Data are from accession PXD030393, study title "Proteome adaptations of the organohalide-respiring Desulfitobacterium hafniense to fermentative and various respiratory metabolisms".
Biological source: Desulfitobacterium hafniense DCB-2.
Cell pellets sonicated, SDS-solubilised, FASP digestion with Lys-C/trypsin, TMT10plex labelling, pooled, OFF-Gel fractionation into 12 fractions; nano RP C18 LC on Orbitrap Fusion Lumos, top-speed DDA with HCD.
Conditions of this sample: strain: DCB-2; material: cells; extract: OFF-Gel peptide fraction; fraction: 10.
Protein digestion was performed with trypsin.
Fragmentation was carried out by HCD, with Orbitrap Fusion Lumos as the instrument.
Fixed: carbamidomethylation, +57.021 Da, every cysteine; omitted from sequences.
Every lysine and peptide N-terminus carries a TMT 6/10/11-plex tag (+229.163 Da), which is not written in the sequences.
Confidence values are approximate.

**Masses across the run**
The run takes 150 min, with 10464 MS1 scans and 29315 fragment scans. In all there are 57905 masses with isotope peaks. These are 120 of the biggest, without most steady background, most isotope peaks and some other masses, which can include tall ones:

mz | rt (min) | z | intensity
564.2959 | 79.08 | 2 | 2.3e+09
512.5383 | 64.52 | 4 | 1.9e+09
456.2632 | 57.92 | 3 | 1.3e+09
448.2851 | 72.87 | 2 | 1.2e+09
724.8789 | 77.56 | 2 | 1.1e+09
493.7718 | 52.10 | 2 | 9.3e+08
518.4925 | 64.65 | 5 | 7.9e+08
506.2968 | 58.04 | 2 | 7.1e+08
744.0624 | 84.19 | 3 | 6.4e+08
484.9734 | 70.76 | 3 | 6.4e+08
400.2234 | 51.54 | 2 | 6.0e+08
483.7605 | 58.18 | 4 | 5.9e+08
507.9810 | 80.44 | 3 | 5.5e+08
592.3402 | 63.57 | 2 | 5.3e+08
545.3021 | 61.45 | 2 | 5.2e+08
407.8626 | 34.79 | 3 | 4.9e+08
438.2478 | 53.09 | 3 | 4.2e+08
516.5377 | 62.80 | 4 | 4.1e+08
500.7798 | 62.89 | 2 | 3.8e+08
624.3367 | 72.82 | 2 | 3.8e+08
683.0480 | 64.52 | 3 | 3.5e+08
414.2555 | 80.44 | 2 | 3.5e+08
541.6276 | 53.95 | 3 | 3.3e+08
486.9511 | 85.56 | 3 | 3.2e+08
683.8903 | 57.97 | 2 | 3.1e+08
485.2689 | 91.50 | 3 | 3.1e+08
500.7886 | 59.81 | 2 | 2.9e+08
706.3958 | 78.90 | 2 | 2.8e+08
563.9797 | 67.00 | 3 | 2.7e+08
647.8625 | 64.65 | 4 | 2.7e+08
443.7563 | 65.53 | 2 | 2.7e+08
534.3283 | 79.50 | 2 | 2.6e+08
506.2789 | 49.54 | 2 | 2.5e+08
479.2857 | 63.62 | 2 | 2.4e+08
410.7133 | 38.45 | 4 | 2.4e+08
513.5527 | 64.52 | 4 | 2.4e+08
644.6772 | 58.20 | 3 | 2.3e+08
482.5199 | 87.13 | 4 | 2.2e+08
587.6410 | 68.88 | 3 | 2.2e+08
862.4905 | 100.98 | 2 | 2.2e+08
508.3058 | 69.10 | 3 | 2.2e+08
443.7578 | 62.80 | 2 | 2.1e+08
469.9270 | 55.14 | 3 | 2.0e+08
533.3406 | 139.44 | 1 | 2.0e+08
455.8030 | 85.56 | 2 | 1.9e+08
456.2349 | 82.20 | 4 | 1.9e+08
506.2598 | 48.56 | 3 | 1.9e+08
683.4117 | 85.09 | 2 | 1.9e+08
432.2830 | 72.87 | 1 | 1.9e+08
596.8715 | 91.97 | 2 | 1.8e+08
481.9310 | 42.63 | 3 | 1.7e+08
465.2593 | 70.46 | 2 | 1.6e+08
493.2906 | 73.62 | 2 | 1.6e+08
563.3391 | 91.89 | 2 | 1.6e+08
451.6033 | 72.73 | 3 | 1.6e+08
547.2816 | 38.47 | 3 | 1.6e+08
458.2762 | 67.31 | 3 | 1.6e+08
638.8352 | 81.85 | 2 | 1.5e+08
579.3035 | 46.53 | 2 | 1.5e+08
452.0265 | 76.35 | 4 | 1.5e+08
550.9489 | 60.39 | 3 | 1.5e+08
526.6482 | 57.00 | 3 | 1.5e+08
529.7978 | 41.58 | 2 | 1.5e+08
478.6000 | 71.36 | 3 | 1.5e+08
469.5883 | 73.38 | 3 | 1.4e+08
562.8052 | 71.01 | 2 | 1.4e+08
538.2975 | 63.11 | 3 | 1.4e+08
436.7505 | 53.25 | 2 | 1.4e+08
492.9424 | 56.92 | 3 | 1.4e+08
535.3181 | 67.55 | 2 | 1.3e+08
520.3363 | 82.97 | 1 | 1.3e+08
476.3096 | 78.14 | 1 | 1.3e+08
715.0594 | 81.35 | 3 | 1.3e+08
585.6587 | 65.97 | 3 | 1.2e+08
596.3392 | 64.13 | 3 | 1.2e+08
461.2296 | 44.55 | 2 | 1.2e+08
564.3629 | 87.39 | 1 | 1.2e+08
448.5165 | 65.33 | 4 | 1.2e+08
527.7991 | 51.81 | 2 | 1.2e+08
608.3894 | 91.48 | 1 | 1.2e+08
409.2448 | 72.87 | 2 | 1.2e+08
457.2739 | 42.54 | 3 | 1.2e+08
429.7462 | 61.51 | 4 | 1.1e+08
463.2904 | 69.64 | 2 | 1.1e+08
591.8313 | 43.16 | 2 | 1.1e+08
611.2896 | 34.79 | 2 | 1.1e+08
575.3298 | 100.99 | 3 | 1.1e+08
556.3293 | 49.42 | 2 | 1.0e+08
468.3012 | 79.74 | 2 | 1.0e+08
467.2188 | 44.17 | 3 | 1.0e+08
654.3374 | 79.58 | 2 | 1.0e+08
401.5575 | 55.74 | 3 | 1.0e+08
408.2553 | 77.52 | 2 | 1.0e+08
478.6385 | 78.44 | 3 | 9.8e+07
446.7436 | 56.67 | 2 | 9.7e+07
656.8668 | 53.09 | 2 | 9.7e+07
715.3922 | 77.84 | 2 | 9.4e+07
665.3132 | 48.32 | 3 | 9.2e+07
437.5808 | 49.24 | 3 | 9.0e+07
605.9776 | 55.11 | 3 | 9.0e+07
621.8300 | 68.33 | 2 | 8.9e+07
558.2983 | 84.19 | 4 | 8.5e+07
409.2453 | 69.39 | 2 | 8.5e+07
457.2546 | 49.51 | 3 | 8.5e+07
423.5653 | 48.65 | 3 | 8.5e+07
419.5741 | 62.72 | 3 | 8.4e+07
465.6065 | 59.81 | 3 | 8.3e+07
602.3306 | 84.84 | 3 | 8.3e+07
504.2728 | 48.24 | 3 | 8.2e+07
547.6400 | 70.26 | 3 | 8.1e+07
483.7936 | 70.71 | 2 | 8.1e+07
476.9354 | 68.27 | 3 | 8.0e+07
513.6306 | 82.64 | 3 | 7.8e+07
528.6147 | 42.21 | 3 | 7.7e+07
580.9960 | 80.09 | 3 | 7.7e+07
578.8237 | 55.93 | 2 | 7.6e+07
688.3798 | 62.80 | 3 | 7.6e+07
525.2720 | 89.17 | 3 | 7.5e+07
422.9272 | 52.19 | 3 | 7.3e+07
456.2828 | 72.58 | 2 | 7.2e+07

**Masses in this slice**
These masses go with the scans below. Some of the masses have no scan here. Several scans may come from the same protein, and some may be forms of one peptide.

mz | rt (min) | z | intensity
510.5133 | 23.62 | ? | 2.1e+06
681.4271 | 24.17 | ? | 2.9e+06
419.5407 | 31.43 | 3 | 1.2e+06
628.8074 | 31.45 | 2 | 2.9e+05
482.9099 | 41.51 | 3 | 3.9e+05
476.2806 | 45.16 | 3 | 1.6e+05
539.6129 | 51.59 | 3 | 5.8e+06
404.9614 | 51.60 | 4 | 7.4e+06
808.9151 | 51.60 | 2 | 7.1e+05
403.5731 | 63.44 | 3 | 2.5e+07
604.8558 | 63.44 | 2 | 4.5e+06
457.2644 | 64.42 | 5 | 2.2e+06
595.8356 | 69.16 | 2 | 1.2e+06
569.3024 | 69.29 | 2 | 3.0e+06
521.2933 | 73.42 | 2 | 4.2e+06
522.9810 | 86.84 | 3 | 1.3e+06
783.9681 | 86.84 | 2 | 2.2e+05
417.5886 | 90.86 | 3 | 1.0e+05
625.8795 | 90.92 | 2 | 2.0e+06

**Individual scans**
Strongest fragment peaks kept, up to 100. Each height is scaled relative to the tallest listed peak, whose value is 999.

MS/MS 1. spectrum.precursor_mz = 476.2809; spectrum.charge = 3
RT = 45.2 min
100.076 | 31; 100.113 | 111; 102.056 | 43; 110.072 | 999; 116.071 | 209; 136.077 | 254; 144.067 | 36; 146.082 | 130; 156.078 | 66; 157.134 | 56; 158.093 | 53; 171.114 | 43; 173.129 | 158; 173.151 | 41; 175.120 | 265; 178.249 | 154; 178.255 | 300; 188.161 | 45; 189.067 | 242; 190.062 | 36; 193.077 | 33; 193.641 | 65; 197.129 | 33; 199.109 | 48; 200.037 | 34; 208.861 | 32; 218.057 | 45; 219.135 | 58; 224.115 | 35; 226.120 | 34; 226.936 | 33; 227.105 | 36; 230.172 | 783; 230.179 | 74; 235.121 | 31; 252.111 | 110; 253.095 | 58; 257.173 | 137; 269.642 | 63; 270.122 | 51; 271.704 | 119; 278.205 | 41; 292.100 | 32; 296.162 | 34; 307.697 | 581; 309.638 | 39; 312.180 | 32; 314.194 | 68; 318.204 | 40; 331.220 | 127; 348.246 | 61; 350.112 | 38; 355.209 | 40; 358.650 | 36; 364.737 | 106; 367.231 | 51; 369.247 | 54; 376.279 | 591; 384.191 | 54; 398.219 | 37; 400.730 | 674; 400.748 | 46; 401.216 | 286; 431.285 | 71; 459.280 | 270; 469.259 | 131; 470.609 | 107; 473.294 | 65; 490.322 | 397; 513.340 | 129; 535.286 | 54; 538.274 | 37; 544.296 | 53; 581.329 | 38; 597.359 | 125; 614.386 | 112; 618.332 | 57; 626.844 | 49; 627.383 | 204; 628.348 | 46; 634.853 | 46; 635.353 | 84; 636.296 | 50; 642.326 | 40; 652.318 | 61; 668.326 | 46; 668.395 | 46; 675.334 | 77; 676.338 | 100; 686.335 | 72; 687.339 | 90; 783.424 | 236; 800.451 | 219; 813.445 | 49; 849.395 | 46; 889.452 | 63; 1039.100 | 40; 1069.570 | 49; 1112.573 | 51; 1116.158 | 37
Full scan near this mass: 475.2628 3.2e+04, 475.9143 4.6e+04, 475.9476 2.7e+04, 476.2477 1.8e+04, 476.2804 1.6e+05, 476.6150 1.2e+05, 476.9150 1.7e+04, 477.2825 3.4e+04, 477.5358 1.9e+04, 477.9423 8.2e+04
Sequence: RLDADHNK, 95%
Peaks accounted for: 110.072 immonium H, 193.641 b1^2+, 224.115 internal HN-CO, 230.172 intact tag, 252.111 internal HN, 253.095 internal DH, 307.697 b3^2+, 314.194 y3^2+, 376.279 y1, 398.219 y5-H2O^2+, 400.730 b5^2+, 469.259 b6^2+, 470.609 precursor-NH3^3+, 473.294 y2-NH3, 490.322 y2, 597.359 b3-NH3, 614.386 b3, 627.383 y3, 668.395 b4-NH3, 783.424 b5-NH3, 800.451 b5, 813.445 y5

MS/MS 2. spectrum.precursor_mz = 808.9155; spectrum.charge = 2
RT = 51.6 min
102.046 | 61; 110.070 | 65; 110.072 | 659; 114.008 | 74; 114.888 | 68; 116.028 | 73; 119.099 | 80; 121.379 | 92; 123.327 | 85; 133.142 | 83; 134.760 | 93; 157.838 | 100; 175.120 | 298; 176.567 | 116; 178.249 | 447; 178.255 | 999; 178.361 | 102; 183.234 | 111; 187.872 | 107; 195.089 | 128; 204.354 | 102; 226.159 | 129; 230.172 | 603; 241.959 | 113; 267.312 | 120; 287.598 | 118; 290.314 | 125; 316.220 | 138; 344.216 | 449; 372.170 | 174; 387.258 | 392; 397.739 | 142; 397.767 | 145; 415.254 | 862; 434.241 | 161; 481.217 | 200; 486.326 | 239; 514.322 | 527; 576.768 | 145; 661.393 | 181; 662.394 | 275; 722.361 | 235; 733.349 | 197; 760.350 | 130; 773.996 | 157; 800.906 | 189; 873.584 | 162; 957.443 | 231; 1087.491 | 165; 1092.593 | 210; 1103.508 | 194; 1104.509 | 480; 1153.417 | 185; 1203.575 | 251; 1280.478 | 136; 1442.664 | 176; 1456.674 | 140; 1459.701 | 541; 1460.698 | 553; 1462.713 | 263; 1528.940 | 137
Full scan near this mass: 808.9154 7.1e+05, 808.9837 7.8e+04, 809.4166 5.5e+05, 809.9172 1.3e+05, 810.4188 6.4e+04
Sequence: NAVFHSAYHGER, 90%
Peaks accounted for: 110.072 immonium H, 175.120 y1, 230.172 intact tag, 316.220 a1, 344.216 b1, 372.170 internal FHS, 387.258 a2, 415.254 b2, 434.241 b6-H2O^2+, 481.217 y4-NH3, 486.326 a3, 514.322 b3, 661.393 b4, 1103.508 y9

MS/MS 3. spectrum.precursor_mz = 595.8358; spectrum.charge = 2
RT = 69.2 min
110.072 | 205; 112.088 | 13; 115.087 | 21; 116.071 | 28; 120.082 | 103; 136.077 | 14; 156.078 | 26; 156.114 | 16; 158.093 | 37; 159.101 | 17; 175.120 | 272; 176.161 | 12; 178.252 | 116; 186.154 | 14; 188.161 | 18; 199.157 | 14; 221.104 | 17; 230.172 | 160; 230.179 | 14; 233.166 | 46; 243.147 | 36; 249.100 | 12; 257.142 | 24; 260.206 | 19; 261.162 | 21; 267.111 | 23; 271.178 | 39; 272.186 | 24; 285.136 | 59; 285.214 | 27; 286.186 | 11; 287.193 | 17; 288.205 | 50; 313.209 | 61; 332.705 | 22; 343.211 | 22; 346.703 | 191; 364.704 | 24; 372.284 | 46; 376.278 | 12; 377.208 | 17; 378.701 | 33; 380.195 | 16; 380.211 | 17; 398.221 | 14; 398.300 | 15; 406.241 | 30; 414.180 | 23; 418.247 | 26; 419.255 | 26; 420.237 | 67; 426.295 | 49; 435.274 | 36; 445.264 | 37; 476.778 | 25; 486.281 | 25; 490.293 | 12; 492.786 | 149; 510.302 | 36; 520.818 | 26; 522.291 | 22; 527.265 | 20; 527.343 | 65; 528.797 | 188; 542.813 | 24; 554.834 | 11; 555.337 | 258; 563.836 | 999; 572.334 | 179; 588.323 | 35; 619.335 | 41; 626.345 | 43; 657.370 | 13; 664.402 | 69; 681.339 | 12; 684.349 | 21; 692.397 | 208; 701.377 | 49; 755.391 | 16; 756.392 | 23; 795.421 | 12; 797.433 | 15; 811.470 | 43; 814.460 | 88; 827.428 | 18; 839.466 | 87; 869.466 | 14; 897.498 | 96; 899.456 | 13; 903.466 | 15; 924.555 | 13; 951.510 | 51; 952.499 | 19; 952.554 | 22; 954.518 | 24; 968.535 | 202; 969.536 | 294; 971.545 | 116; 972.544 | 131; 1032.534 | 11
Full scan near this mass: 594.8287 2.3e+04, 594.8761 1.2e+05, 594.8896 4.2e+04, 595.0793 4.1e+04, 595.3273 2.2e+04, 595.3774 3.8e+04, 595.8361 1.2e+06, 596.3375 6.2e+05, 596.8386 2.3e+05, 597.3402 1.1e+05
Sequence: M[Oxidation]LEHFIR, 99%
Peaks accounted for: 110.072 immonium H, 112.088 immonium R-NH3, 120.082 immonium F, 158.093 y1-NH3, 175.120 y1, 230.172 intact tag, 271.178 y2-NH3, 288.205 y2, 377.208 b1, 378.701 b4^2+, 380.195 internal LEH, 398.221 internal HFI, 414.180 internal EHF, 418.247 y3-NH3, 426.295 b2-CH4SO, 435.274 y3, 490.293 b2, 527.265 internal LEHF, 555.337 b3-CH4SO, 563.836 precursor-CH4SO^2+, 572.334 y4, 619.335 b3, 684.349 y5-NH3, 692.397 b4-CH4SO, 701.377 y5, 756.392 b4, 797.433 y6-NH3, 814.460 y6, 839.466 b5-CH4SO, 903.466 b5, 952.554 b6-CH4SO

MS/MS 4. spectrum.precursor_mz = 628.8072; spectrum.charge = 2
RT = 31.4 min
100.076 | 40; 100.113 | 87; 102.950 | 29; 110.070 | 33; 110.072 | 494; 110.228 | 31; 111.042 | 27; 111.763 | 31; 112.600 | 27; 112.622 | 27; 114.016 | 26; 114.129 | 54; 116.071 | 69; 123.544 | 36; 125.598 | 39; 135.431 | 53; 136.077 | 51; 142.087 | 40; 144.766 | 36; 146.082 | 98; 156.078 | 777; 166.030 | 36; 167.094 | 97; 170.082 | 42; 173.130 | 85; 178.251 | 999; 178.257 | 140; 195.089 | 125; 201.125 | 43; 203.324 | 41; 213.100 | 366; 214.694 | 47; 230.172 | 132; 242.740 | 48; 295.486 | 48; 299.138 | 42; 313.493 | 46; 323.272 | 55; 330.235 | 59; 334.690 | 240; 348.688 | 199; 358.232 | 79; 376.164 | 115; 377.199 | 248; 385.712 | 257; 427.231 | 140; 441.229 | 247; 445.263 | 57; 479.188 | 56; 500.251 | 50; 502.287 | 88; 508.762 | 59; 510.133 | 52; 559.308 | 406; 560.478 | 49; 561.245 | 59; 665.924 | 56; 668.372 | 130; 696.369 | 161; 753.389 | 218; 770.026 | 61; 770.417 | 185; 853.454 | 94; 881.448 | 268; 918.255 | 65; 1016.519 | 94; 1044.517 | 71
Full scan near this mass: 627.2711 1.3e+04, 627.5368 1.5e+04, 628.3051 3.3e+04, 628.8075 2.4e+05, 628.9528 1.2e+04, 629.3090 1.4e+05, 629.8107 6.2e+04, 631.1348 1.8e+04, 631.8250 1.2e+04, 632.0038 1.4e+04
Sequence: QSGGHGQYGH, 99%
Peaks accounted for: 110.072 immonium H, 136.077 immonium Y, 156.078 y1, 195.089 y2-H2O, 213.100 y2, 230.172 intact tag, 330.235 a1, 348.688 b5^2+, 358.232 b1, 376.164 y3, 377.199 b6^2+, 441.229 b7^2+, 445.263 b2, 502.287 b3, 559.308 b4, 561.245 y5, 668.372 a5, 696.369 b5, 753.389 b6, 853.454 a7, 881.448 b7, 1016.519 a8, 1044.517 b8

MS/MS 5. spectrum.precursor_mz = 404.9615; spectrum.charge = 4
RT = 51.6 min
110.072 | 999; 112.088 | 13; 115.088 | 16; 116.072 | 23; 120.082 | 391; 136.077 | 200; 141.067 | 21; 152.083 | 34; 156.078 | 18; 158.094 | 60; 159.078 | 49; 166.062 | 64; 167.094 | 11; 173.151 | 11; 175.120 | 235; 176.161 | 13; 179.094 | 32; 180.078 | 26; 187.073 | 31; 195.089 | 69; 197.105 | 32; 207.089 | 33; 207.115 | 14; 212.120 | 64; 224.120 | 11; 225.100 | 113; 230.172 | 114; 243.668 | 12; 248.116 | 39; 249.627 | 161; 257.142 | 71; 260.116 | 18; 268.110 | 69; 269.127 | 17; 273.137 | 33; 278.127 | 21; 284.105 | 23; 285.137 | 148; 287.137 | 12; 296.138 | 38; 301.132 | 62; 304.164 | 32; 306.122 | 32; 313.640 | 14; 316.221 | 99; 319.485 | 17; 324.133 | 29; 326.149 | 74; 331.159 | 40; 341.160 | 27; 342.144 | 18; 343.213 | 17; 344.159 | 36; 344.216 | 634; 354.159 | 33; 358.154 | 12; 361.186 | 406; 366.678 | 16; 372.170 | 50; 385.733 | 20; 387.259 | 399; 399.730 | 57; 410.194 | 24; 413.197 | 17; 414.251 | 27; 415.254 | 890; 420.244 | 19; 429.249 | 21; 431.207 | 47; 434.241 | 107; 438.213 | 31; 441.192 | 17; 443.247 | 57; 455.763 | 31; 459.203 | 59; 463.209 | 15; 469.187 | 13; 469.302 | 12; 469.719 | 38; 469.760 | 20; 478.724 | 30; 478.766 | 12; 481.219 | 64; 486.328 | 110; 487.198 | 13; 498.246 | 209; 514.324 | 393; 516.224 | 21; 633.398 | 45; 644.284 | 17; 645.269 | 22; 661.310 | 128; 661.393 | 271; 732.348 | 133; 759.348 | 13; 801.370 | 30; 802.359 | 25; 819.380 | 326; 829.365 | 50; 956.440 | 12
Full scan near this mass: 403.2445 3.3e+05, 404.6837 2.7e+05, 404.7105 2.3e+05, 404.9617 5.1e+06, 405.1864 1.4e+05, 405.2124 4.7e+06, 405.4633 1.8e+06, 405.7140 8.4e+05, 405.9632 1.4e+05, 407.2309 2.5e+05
The same neutral mass as scan 2, at another charge and at about the same time. Recurring here: that scan's b1, b2, b3, b4 and y1.
Sequence: NAVFHSAYHGER, 99%
Peaks accounted for: 110.072 immonium H, 112.088 immonium R-NH3, 120.082 immonium F, 136.077 immonium Y, 141.067 internal SA-H2O, 158.094 y1-NH3, 159.078 internal SA, 167.094 internal HG-CO, 175.120 y1, 187.073 internal GE, 195.089 internal HG, 197.105 internal HS-CO, 207.089 internal HS-H2O, 225.100 internal HS, 230.172 intact tag, 249.627 y4^2+, 257.142 internal FH-CO, 273.137 internal YH-CO, 278.127 internal HSA-H2O, 285.137 internal FH, 287.137 y2-NH3, 296.138 internal HSA, 301.132 internal YH, 304.164 y2, 306.122 internal HGE-H2O, 316.221 a1, 319.485 y8^3+, 324.133 internal HGE, 331.159 y5^2+, 344.159 y3-NH3, 344.216 b1, 354.159 internal FHS-H2O, 358.154 internal YHG, 361.186 y3, 366.678 y6^2+, 372.170 internal FHS, 387.259 a2, 399.730 b5^2+, 410.194 y7^2+, 415.254 b2, 434.241 b6-H2O^2+, 443.247 b6^2+, 459.203 internal HSAY, 469.719 y8-H2O^2+, 469.760 b7-H2O^2+, 478.724 y8^2+, 478.766 b7^2+, 481.219 y4-NH3, 486.328 a3, 487.198 internal YHGE, 498.246 y4, 514.324 b3, 633.398 a4, 644.284 y5-NH3, 661.310 y5, 661.393 b4, 732.348 y6, 801.370 y7-H2O, 802.359 y7-NH3, 819.380 y7, 956.440 y8

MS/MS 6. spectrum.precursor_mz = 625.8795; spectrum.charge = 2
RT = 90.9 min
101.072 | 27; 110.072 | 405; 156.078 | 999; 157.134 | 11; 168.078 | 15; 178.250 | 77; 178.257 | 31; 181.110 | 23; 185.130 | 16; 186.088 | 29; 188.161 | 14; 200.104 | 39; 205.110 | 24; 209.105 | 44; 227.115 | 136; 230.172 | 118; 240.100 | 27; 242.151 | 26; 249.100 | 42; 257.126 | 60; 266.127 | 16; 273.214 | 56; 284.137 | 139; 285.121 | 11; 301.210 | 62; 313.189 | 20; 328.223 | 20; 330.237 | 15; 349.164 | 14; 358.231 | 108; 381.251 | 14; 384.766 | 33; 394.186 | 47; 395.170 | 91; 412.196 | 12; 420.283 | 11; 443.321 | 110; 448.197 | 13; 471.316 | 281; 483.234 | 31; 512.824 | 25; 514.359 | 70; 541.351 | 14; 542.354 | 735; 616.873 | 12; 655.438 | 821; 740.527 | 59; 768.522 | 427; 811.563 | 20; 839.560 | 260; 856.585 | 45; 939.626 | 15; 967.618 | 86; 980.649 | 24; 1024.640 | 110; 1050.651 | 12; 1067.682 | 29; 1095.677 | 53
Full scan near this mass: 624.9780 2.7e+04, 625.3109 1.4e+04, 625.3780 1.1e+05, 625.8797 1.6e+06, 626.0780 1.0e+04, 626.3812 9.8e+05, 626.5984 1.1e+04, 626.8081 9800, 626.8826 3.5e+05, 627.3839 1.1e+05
Sequence: AGLALLAQGAH, 99%
Peaks accounted for: 101.072 immonium Q, 110.072 immonium H, 156.078 y1, 157.134 internal LA-CO, 185.130 internal LA, 186.088 internal QG, 200.104 internal AQ, 209.105 y2-H2O, 227.115 y2, 230.172 intact tag, 242.151 internal GLA, 257.126 internal AQG, 266.127 y3-H2O, 273.214 a1, 284.137 y3, 301.210 b1, 313.189 internal LAQ, 330.237 a2, 358.231 b2, 394.186 y4-H2O, 395.170 y4-NH3, 412.196 y4, 443.321 a3, 471.316 b3, 483.234 y5, 514.359 a4, 542.354 b4, 616.873 precursor-H2O^2+, 655.438 b5, 740.527 a6, 768.522 b6, 811.563 a7, 839.560 b7, 939.626 a8, 967.618 b8, 1024.640 b9, 1067.682 a10, 1095.677 b10

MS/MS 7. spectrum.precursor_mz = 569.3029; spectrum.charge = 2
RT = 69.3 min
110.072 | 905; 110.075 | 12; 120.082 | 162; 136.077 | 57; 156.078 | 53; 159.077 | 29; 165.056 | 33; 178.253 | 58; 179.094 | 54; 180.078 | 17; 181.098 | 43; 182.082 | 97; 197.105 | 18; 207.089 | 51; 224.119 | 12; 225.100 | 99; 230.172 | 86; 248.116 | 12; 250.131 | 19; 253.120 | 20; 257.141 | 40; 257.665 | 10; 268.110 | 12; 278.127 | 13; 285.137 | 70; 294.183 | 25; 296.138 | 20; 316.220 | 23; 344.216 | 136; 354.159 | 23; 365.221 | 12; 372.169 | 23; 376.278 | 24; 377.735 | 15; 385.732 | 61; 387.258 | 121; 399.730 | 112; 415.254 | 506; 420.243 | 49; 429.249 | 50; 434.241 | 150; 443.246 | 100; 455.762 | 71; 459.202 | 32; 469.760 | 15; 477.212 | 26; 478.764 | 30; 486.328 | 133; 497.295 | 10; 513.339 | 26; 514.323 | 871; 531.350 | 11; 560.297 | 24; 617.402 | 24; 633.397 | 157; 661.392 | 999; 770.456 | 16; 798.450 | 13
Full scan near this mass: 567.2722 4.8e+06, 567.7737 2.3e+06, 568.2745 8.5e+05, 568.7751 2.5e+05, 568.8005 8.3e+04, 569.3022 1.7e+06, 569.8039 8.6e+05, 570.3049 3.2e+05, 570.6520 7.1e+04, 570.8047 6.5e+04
Against scan 2, the neutral mass is about 479.23 Da lighter. Recurring here: that scan's b1, b2, b3 and b4.
Sequence: NAVFHSAY, 99%
Peaks accounted for: 110.072 immonium H, 120.082 immonium F, 136.077 immonium Y, 159.077 internal SA, 182.082 y1, 197.105 internal HS-CO, 207.089 internal HS-H2O, 225.100 internal HS, 230.172 intact tag, 253.120 y2, 257.141 internal FH-CO, 278.127 internal HSA-H2O, 285.137 internal FH, 296.138 internal HSA, 316.220 a1, 344.216 b1, 354.159 internal FHS-H2O, 372.169 internal FHS, 387.258 a2, 399.730 b5^2+, 415.254 b2, 434.241 b6-H2O^2+, 443.246 b6^2+, 459.202 y4-H2O, 469.760 b7-H2O^2+, 477.212 y4, 478.764 b7^2+, 486.328 a3, 497.295 b3-NH3, 514.323 b3, 560.297 precursor-H2O^2+, 633.397 a4, 661.392 b4, 770.456 a5, 798.450 b5

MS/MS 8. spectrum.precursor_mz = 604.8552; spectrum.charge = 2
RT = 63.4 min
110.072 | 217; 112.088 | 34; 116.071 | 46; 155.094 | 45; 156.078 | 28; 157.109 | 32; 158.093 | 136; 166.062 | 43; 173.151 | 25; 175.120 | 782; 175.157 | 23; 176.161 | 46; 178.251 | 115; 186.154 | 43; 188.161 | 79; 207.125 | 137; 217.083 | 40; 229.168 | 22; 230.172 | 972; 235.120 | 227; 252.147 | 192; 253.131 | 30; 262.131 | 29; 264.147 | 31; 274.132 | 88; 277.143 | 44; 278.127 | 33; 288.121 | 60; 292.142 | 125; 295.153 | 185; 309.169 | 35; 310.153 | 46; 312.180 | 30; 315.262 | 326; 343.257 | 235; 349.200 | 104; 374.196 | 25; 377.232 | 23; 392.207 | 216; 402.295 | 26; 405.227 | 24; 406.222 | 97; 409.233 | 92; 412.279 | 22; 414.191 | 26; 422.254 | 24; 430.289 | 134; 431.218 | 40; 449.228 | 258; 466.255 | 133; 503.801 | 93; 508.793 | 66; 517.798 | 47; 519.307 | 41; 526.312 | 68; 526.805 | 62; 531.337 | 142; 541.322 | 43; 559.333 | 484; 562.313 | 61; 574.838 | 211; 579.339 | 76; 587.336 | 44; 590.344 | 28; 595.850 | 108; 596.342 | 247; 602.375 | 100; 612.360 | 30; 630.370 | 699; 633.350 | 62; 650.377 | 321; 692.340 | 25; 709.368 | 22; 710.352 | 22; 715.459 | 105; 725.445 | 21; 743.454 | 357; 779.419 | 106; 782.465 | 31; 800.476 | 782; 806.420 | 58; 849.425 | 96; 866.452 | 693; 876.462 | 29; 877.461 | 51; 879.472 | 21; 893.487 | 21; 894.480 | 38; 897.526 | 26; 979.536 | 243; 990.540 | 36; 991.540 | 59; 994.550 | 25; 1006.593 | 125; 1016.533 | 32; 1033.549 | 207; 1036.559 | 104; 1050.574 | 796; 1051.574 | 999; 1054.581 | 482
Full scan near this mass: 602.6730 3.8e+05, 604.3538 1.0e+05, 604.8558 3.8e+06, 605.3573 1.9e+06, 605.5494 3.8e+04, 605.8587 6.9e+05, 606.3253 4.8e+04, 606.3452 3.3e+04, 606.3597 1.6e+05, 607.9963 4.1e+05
Sequence: ISEALGPHR, 99%
Peaks accounted for: 110.072 immonium H, 112.088 immonium R-NH3, 157.109 y1-H2O, 158.093 y1-NH3, 175.120 y1, 207.125 internal PH-CO, 217.083 internal SE, 230.172 intact tag, 235.120 internal PH, 288.121 internal SEA, 292.142 internal GPH, 295.153 y2-NH3, 312.180 y2, 315.262 a1, 343.257 b1, 392.207 y3-NH3, 402.295 a2, 405.227 internal LGPH, 409.233 y3, 412.279 b2-H2O, 430.289 b2, 449.228 y4-NH3, 466.255 y4, 508.793 b8-H2O^2+, 517.798 b8^2+, 531.337 a3, 541.322 b3-H2O, 559.333 b3, 562.313 y5-NH3, 579.339 y5, 595.850 precursor-H2O^2+, 596.342 precursor-NH3^2+, 602.375 a4, 612.360 b4-H2O, 630.370 b4, 633.350 y6-NH3, 650.377 y6, 715.459 a5, 725.445 b5-H2O, 743.454 b5, 779.419 y7, 782.465 b6-H2O, 800.476 b6, 849.425 y8-NH3, 866.452 y8, 897.526 b7

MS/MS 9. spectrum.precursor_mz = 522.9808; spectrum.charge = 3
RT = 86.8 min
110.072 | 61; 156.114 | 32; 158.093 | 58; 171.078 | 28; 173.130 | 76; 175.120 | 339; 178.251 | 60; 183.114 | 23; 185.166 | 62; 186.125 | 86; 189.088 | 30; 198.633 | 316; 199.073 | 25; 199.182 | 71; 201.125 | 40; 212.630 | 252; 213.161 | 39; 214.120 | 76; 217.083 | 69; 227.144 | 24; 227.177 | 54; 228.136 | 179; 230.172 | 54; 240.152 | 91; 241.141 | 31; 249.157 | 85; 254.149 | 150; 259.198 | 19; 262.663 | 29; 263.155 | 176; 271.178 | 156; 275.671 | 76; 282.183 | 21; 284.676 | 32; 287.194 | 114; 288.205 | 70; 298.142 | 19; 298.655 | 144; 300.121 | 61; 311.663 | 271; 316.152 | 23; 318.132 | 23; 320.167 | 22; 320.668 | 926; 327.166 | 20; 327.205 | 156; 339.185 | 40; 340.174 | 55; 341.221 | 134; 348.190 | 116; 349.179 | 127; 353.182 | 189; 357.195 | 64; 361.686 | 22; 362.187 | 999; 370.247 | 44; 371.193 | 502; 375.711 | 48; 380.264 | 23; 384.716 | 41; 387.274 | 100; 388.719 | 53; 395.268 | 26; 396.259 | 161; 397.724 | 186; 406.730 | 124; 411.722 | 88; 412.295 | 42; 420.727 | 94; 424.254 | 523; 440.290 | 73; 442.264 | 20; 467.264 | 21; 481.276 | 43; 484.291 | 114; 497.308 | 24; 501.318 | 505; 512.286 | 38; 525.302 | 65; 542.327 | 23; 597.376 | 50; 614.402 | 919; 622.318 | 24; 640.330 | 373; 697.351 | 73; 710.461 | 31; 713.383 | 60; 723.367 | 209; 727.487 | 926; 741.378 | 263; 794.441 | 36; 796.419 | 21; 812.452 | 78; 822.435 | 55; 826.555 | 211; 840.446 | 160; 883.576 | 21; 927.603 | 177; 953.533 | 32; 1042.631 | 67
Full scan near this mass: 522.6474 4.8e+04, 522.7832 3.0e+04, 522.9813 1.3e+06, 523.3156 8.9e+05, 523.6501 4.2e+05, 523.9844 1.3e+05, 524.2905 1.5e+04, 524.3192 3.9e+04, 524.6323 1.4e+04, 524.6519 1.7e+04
Sequence: GHTDTVILNVLR, 99%
Peaks accounted for: 110.072 immonium H, 158.093 y1-NH3, 173.130 internal TV-CO, 175.120 y1, 183.114 internal TV-H2O, 185.166 internal VI-CO, 186.125 internal NV-CO, 189.088 internal TD-CO, 199.073 internal TD-H2O, 199.182 internal IL-CO, 201.125 internal TV, 212.630 b2^2+, 213.161 internal VI, 214.120 internal NV, 217.083 internal TD, 227.177 internal IL, 228.136 internal LN, 230.172 intact tag, 254.149 b3-H2O^2+, 259.198 a1, 263.155 b3^2+, 271.178 y2-NH3, 287.194 b1, 288.205 y2, 298.142 internal DTV-H2O, 300.121 internal TDT-H2O, 311.663 b4-H2O^2+, 316.152 internal DTV, 318.132 internal TDT, 320.668 b4^2+, 327.205 internal LNV, 341.221 internal ILN, 362.187 b5-H2O^2+, 370.247 y3-NH3, 371.193 b5^2+, 387.274 y3, 396.259 a2, 411.722 b6-H2O^2+, 420.727 b6^2+, 424.254 b2, 440.290 internal VILN, 484.291 y4-NH3, 497.308 a3, 501.318 y4, 525.302 b3, 597.376 y5-NH3, 614.402 y5, 622.318 b4-H2O, 640.330 b4, 710.461 y6-NH3, 713.383 a5, 723.367 b5-H2O, 727.487 y6, 741.378 b5, 812.452 a6, 822.435 b6-H2O, 826.555 y7, 840.446 b6, 927.603 y8, 953.533 b7, 1042.631 y9

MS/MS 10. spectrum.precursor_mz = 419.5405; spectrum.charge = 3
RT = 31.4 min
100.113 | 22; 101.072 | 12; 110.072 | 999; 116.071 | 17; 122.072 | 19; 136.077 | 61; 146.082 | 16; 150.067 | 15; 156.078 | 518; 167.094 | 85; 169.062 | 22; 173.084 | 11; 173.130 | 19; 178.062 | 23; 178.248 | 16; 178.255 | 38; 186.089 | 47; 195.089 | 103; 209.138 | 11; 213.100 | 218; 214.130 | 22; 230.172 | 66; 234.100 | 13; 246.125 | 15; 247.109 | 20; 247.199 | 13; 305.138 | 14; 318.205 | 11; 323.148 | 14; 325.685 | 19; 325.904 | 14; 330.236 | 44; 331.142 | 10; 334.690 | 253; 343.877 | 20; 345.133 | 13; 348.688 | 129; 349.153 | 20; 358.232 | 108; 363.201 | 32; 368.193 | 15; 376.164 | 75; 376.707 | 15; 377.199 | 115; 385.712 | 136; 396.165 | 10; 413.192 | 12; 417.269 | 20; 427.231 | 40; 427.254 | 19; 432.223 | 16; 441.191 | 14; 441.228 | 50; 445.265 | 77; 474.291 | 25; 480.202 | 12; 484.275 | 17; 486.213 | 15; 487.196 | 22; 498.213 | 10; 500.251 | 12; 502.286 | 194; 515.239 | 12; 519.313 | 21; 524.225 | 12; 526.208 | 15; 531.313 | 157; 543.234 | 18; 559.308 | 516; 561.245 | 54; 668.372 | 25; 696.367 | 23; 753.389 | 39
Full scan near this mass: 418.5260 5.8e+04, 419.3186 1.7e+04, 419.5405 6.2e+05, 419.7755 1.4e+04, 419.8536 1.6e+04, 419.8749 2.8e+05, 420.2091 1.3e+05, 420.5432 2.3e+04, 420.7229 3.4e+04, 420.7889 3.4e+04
Same neutral mass as scan 4, in a different charge state and at about the same time. Recurring here: that scan's b5^2+, b6, b6^2+, b7^2+, y1, y2, y3 and y5.
Sequence: QSGGHGQYGH, 99%
Peaks accounted for: 101.072 immonium Q, 110.072 immonium H, 136.077 immonium Y, 156.078 y1, 186.089 internal GQ, 195.089 y2-H2O, 213.100 y2, 230.172 intact tag, 323.148 internal HGQ, 330.236 a1, 348.688 b5^2+, 349.153 internal GQY, 358.232 b1, 368.193 b6-H2O^2+, 376.164 y3, 377.199 b6^2+, 417.269 a2, 427.254 b2-H2O, 432.223 b7-H2O^2+, 441.191 y9-H2O^2+, 441.228 b7^2+, 445.265 b2, 474.291 a3, 484.275 b3-H2O, 486.213 y4-H2O, 487.196 y4-NH3, 502.286 b3, 531.313 a4, 559.308 b4, 561.245 y5, 668.372 a5, 696.367 b5, 753.389 b6

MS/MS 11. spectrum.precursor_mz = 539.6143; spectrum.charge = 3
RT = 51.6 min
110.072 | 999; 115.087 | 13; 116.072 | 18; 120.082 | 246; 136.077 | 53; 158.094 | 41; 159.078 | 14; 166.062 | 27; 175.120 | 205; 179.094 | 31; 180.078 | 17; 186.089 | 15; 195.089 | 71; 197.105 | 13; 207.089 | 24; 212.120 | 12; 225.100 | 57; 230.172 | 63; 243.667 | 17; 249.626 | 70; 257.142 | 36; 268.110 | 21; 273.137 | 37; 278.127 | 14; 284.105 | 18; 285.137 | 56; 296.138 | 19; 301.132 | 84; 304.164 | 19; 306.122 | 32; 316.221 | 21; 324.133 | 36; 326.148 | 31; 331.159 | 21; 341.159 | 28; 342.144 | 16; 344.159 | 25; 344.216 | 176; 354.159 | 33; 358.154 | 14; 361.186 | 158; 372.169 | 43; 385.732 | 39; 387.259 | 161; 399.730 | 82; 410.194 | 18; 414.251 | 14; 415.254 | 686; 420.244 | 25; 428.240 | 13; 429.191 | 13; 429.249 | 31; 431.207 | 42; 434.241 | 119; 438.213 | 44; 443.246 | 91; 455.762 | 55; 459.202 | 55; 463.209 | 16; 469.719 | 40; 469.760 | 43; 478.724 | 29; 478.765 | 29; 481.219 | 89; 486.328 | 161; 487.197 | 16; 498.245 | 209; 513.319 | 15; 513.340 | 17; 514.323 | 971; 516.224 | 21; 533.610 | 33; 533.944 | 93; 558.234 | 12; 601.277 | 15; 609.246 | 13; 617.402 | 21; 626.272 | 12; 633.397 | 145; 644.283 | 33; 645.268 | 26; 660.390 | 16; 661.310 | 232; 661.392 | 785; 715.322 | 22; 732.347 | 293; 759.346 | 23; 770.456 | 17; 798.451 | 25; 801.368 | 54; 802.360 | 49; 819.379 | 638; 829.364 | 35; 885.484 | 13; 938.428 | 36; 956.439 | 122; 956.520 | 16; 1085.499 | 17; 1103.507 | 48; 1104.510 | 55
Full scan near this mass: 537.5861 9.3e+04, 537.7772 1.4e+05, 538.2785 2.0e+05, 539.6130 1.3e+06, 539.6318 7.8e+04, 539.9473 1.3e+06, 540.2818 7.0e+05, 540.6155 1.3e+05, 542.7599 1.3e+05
Same neutral mass as scan 5, in a different charge state and at about the same time. Shared peaks include that scan's y4^2+, y5, y5^2+, y6, y7, y7^2+, y8 and y8^2+.
Sequence: NAVFHSAYHGER, 99%
Peaks accounted for: 110.072 immonium H, 120.082 immonium F, 136.077 immonium Y, 158.094 y1-NH3, 159.078 internal SA, 175.120 y1, 195.089 internal HG, 197.105 internal HS-CO, 207.089 internal HS-H2O, 225.100 internal HS, 230.172 intact tag, 249.626 y4^2+, 257.142 internal FH-CO, 273.137 internal YH-CO, 278.127 internal HSA-H2O, 285.137 internal FH, 296.138 internal HSA, 301.132 internal YH, 304.164 y2, 306.122 internal HGE-H2O, 316.221 a1, 324.133 internal HGE, 331.159 y5^2+, 344.159 y3-NH3, 344.216 b1, 354.159 internal FHS-H2O, 358.154 internal YHG, 361.186 y3, 372.169 internal FHS, 387.259 a2, 399.730 b5^2+, 410.194 y7^2+, 415.254 b2, 429.191 internal AYHG, 434.241 b6-H2O^2+, 443.246 b6^2+, 459.202 internal HSAY, 469.719 y8-H2O^2+, 469.760 b7-H2O^2+, 478.724 y8^2+, 478.765 b7^2+, 481.219 y4-NH3, 486.328 a3, 487.197 internal YHGE, 498.245 y4, 514.323 b3, 533.610 precursor-H2O^3+, 633.397 a4, 644.283 y5-NH3, 661.310 y5, 661.392 b4, 715.322 y6-NH3, 732.347 y6, 770.456 a5, 798.451 b5, 801.368 y7-H2O, 802.360 y7-NH3, 819.379 y7, 885.484 b6, 938.428 y8-H2O, 956.439 y8, 956.520 b7, 1085.499 y9-H2O, 1103.507 y9, 1104.510 y9 isotope

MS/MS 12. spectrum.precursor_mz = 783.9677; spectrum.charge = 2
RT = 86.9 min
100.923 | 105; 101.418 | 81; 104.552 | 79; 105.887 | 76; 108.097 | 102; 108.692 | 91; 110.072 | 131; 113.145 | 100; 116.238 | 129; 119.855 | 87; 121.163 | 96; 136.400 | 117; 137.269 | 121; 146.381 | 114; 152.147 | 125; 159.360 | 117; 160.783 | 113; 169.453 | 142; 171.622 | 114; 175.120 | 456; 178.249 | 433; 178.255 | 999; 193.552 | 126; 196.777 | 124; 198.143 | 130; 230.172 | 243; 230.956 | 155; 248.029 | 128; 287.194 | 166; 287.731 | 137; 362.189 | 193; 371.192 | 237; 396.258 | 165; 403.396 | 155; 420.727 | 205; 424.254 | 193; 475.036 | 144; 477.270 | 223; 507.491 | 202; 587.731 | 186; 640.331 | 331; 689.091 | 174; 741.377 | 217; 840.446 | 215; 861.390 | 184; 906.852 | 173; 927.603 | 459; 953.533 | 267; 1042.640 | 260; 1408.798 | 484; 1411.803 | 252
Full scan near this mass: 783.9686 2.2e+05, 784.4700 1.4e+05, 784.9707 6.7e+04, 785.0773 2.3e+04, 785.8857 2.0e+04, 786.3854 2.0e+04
The same neutral mass as scan 9, in a different charge state and at about the same time. The peaks in common include scan 9's b4, b5, b6, b6^2+, b7, y1, y8 and y9.
Sequence: GHTDTVILNVLR, 99%
Peaks accounted for: 110.072 immonium H, 175.120 y1, 230.172 intact tag, 287.194 b1, 396.258 a2, 420.727 b6^2+, 424.254 b2, 477.270 b7^2+, 640.331 b4, 741.377 b5, 840.446 b6, 927.603 y8, 953.533 b7, 1042.640 y9

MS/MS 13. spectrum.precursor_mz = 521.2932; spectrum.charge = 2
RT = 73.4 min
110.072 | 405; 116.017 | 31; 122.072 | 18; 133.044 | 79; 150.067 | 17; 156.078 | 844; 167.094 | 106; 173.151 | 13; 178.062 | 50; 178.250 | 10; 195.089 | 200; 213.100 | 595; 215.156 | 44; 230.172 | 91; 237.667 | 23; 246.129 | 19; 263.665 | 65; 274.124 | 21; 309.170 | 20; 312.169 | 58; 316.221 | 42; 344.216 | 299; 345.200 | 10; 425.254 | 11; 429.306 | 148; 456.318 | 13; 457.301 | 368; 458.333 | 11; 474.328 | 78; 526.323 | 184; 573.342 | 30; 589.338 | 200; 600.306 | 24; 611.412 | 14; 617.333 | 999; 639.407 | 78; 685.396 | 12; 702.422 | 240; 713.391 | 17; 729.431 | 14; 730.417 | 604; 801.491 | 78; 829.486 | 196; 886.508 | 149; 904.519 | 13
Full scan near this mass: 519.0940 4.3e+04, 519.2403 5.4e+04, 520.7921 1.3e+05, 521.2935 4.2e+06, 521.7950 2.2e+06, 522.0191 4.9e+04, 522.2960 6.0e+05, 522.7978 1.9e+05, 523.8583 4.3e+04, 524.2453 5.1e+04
Sequence: NICLVGH, 99%
Peaks accounted for: 110.072 immonium H, 133.044 immonium C(cam), 156.078 y1, 195.089 y2-H2O, 213.100 y2, 230.172 intact tag, 246.129 internal IC-CO, 274.124 internal IC, 312.169 y3, 316.221 a1, 344.216 b1, 425.254 y4, 429.306 a2, 457.301 b2, 589.338 a3, 600.306 b3-NH3, 617.333 b3, 702.422 a4, 713.391 b4-NH3, 730.417 b4, 801.491 a5, 829.486 b5, 886.508 b6

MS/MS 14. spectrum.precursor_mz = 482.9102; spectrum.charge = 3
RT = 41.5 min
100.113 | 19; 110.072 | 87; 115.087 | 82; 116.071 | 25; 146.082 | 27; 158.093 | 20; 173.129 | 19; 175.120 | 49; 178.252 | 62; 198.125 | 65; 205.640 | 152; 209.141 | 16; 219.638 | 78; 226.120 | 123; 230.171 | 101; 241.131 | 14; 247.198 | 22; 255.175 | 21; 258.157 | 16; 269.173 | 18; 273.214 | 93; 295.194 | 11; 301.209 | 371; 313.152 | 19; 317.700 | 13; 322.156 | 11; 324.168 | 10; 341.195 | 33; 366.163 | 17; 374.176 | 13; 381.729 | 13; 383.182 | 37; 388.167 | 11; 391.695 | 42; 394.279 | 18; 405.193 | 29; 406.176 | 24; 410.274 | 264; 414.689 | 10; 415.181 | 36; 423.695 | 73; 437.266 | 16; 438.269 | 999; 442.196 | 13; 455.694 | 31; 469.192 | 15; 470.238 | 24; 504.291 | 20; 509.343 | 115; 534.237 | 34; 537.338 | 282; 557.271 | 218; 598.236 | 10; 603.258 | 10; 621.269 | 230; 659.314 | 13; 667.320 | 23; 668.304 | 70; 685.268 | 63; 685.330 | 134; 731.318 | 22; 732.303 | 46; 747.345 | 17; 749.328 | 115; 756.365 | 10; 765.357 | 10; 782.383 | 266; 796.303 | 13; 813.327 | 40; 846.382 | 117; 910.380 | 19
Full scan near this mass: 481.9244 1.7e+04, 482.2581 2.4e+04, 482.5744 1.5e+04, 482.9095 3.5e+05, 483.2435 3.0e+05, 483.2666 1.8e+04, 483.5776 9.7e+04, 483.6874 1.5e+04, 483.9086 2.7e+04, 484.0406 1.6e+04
Sequence: AHVPQSEM[Oxidation]M[Oxidation]R, 99%
Peaks accounted for: 110.072 immonium H, 158.093 y1-NH3, 175.120 y1, 198.125 internal PQ-CO, 219.638 b2^2+, 226.120 internal PQ, 230.171 intact tag, 258.157 y2-CH4SO, 269.173 b3^2+, 273.214 a1, 301.209 b1, 313.152 internal PQS, 317.700 b4^2+, 322.156 y2, 381.729 b5^2+, 405.193 y3-CH4SO, 410.274 a2, 423.695 y7-CH4SO^2+, 438.269 b2, 442.196 internal PQSE, 455.694 y7^2+, 469.192 y3, 509.343 a3, 534.237 y4-CH4SO, 537.338 b3, 598.236 y4, 621.269 y5-CH4SO, 685.268 y5, 749.328 y6-CH4SO, 796.303 y6-NH3, 813.327 y6, 846.382 y7-CH4SO, 910.380 y7

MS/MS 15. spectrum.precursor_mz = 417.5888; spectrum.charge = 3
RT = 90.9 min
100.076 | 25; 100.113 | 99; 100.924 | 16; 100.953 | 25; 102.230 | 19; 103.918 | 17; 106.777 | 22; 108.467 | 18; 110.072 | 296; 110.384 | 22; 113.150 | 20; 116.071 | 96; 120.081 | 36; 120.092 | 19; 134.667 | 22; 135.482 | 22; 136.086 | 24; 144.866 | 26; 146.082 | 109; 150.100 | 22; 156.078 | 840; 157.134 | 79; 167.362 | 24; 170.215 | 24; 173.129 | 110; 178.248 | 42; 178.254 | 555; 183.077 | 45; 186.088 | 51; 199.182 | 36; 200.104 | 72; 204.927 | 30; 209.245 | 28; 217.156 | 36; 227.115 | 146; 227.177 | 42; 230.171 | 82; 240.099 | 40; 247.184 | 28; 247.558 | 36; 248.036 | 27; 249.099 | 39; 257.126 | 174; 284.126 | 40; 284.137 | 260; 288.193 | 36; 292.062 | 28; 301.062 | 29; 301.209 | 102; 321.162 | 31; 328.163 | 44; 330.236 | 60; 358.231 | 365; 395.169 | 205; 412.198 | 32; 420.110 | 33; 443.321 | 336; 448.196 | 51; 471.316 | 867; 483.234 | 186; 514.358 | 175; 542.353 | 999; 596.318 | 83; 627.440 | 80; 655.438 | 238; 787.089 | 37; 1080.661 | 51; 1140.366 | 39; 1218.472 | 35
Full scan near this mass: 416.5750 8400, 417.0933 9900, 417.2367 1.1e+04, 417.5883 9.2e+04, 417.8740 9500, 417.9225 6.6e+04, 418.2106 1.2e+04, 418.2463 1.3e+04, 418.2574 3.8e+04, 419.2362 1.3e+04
Same neutral mass as scan 6, at another charge and at about the same time. The peaks in common include that scan's b3, b4, b5, y1, y2, y3, y4 and y5.
Sequence: AGLALLAQGAH, 99%
Peaks accounted for: 110.072 immonium H, 156.078 y1, 186.088 internal QG, 199.182 internal LL-CO, 200.104 internal AQ, 227.115 y2, 227.177 internal LL, 230.171 intact tag, 257.126 internal AQG, 284.137 y3, 301.209 b1, 328.163 internal AQGA, 330.236 a2, 358.231 b2, 395.169 y4-NH3, 412.198 y4, 443.321 a3, 471.316 b3, 483.234 y5, 514.358 a4, 542.353 b4, 596.318 y6, 627.440 a5, 655.438 b5

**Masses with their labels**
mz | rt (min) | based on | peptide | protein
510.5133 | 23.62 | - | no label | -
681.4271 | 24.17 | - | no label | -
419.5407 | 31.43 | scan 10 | QSGGHGQYGH | Elongation factor G (B8FYS2)
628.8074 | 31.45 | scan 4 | QSGGHGQYGH | Elongation factor G (B8FYS2)
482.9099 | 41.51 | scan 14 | AHVPQSEM[Oxidation]M[Oxidation]R | Elongation factor G (B8FYS2)
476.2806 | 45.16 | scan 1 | RLDADHNK | glnS
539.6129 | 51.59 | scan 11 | NAVFHSAYHGER | Cytidine deaminase (B8FUL1)
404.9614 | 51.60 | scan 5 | NAVFHSAYHGER | Cytidine deaminase (B8FUL1)
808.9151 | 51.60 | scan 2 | NAVFHSAYHGER | Cytidine deaminase (B8FUL1)
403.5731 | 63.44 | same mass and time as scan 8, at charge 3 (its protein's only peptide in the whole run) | ISEALGPHR | Agmatinase (B8FZG3) (rests on one peptide)
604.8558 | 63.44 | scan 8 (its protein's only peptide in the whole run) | ISEALGPHR | Agmatinase (B8FZG3) (rests on one peptide)
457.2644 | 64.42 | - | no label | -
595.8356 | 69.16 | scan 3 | M[Oxidation]LEHFIR | glnS
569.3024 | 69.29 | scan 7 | NAVFHSAY | Cytidine deaminase (B8FUL1)
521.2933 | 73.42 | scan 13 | NICLVGH | Elongation factor G (B8FYS2)
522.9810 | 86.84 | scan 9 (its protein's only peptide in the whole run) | GHTDTVILNVLR | Transcriptional regulator, PadR-like family (B8FZV5) (rests on one peptide)
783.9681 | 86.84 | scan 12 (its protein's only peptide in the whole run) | GHTDTVILNVLR | Transcriptional regulator, PadR-like family (B8FZV5) (rests on one peptide)
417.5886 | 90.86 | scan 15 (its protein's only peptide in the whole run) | AGLALLAQGAH | Uroporphyrinogen decarboxylase (URO-D) (B8FZI1) (rests on one peptide)
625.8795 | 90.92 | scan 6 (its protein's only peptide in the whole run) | AGLALLAQGAH | Uroporphyrinogen decarboxylase (URO-D) (B8FZI1) (rests on one peptide)

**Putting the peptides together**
- Scans 1 and 3: 2 peptides of Glutamine--tRNA ligase (glnS, B8G0E0). These scans cover residues 325-331 and 362-369 of its 540 residues.
- Scans 2, 5, 7 and 11: 2 peptides of Cytidine deaminase (Dhaf_4276, B8FUL1). These scans cover residues 66-77 of its 139 residues.
- Scans 4, 10, 13 and 14: 3 peptides of Elongation factor G (Dhaf_2972, B8FYS2). These scans cover residues 11-17, 477-486 and 621-630 of its 673 residues.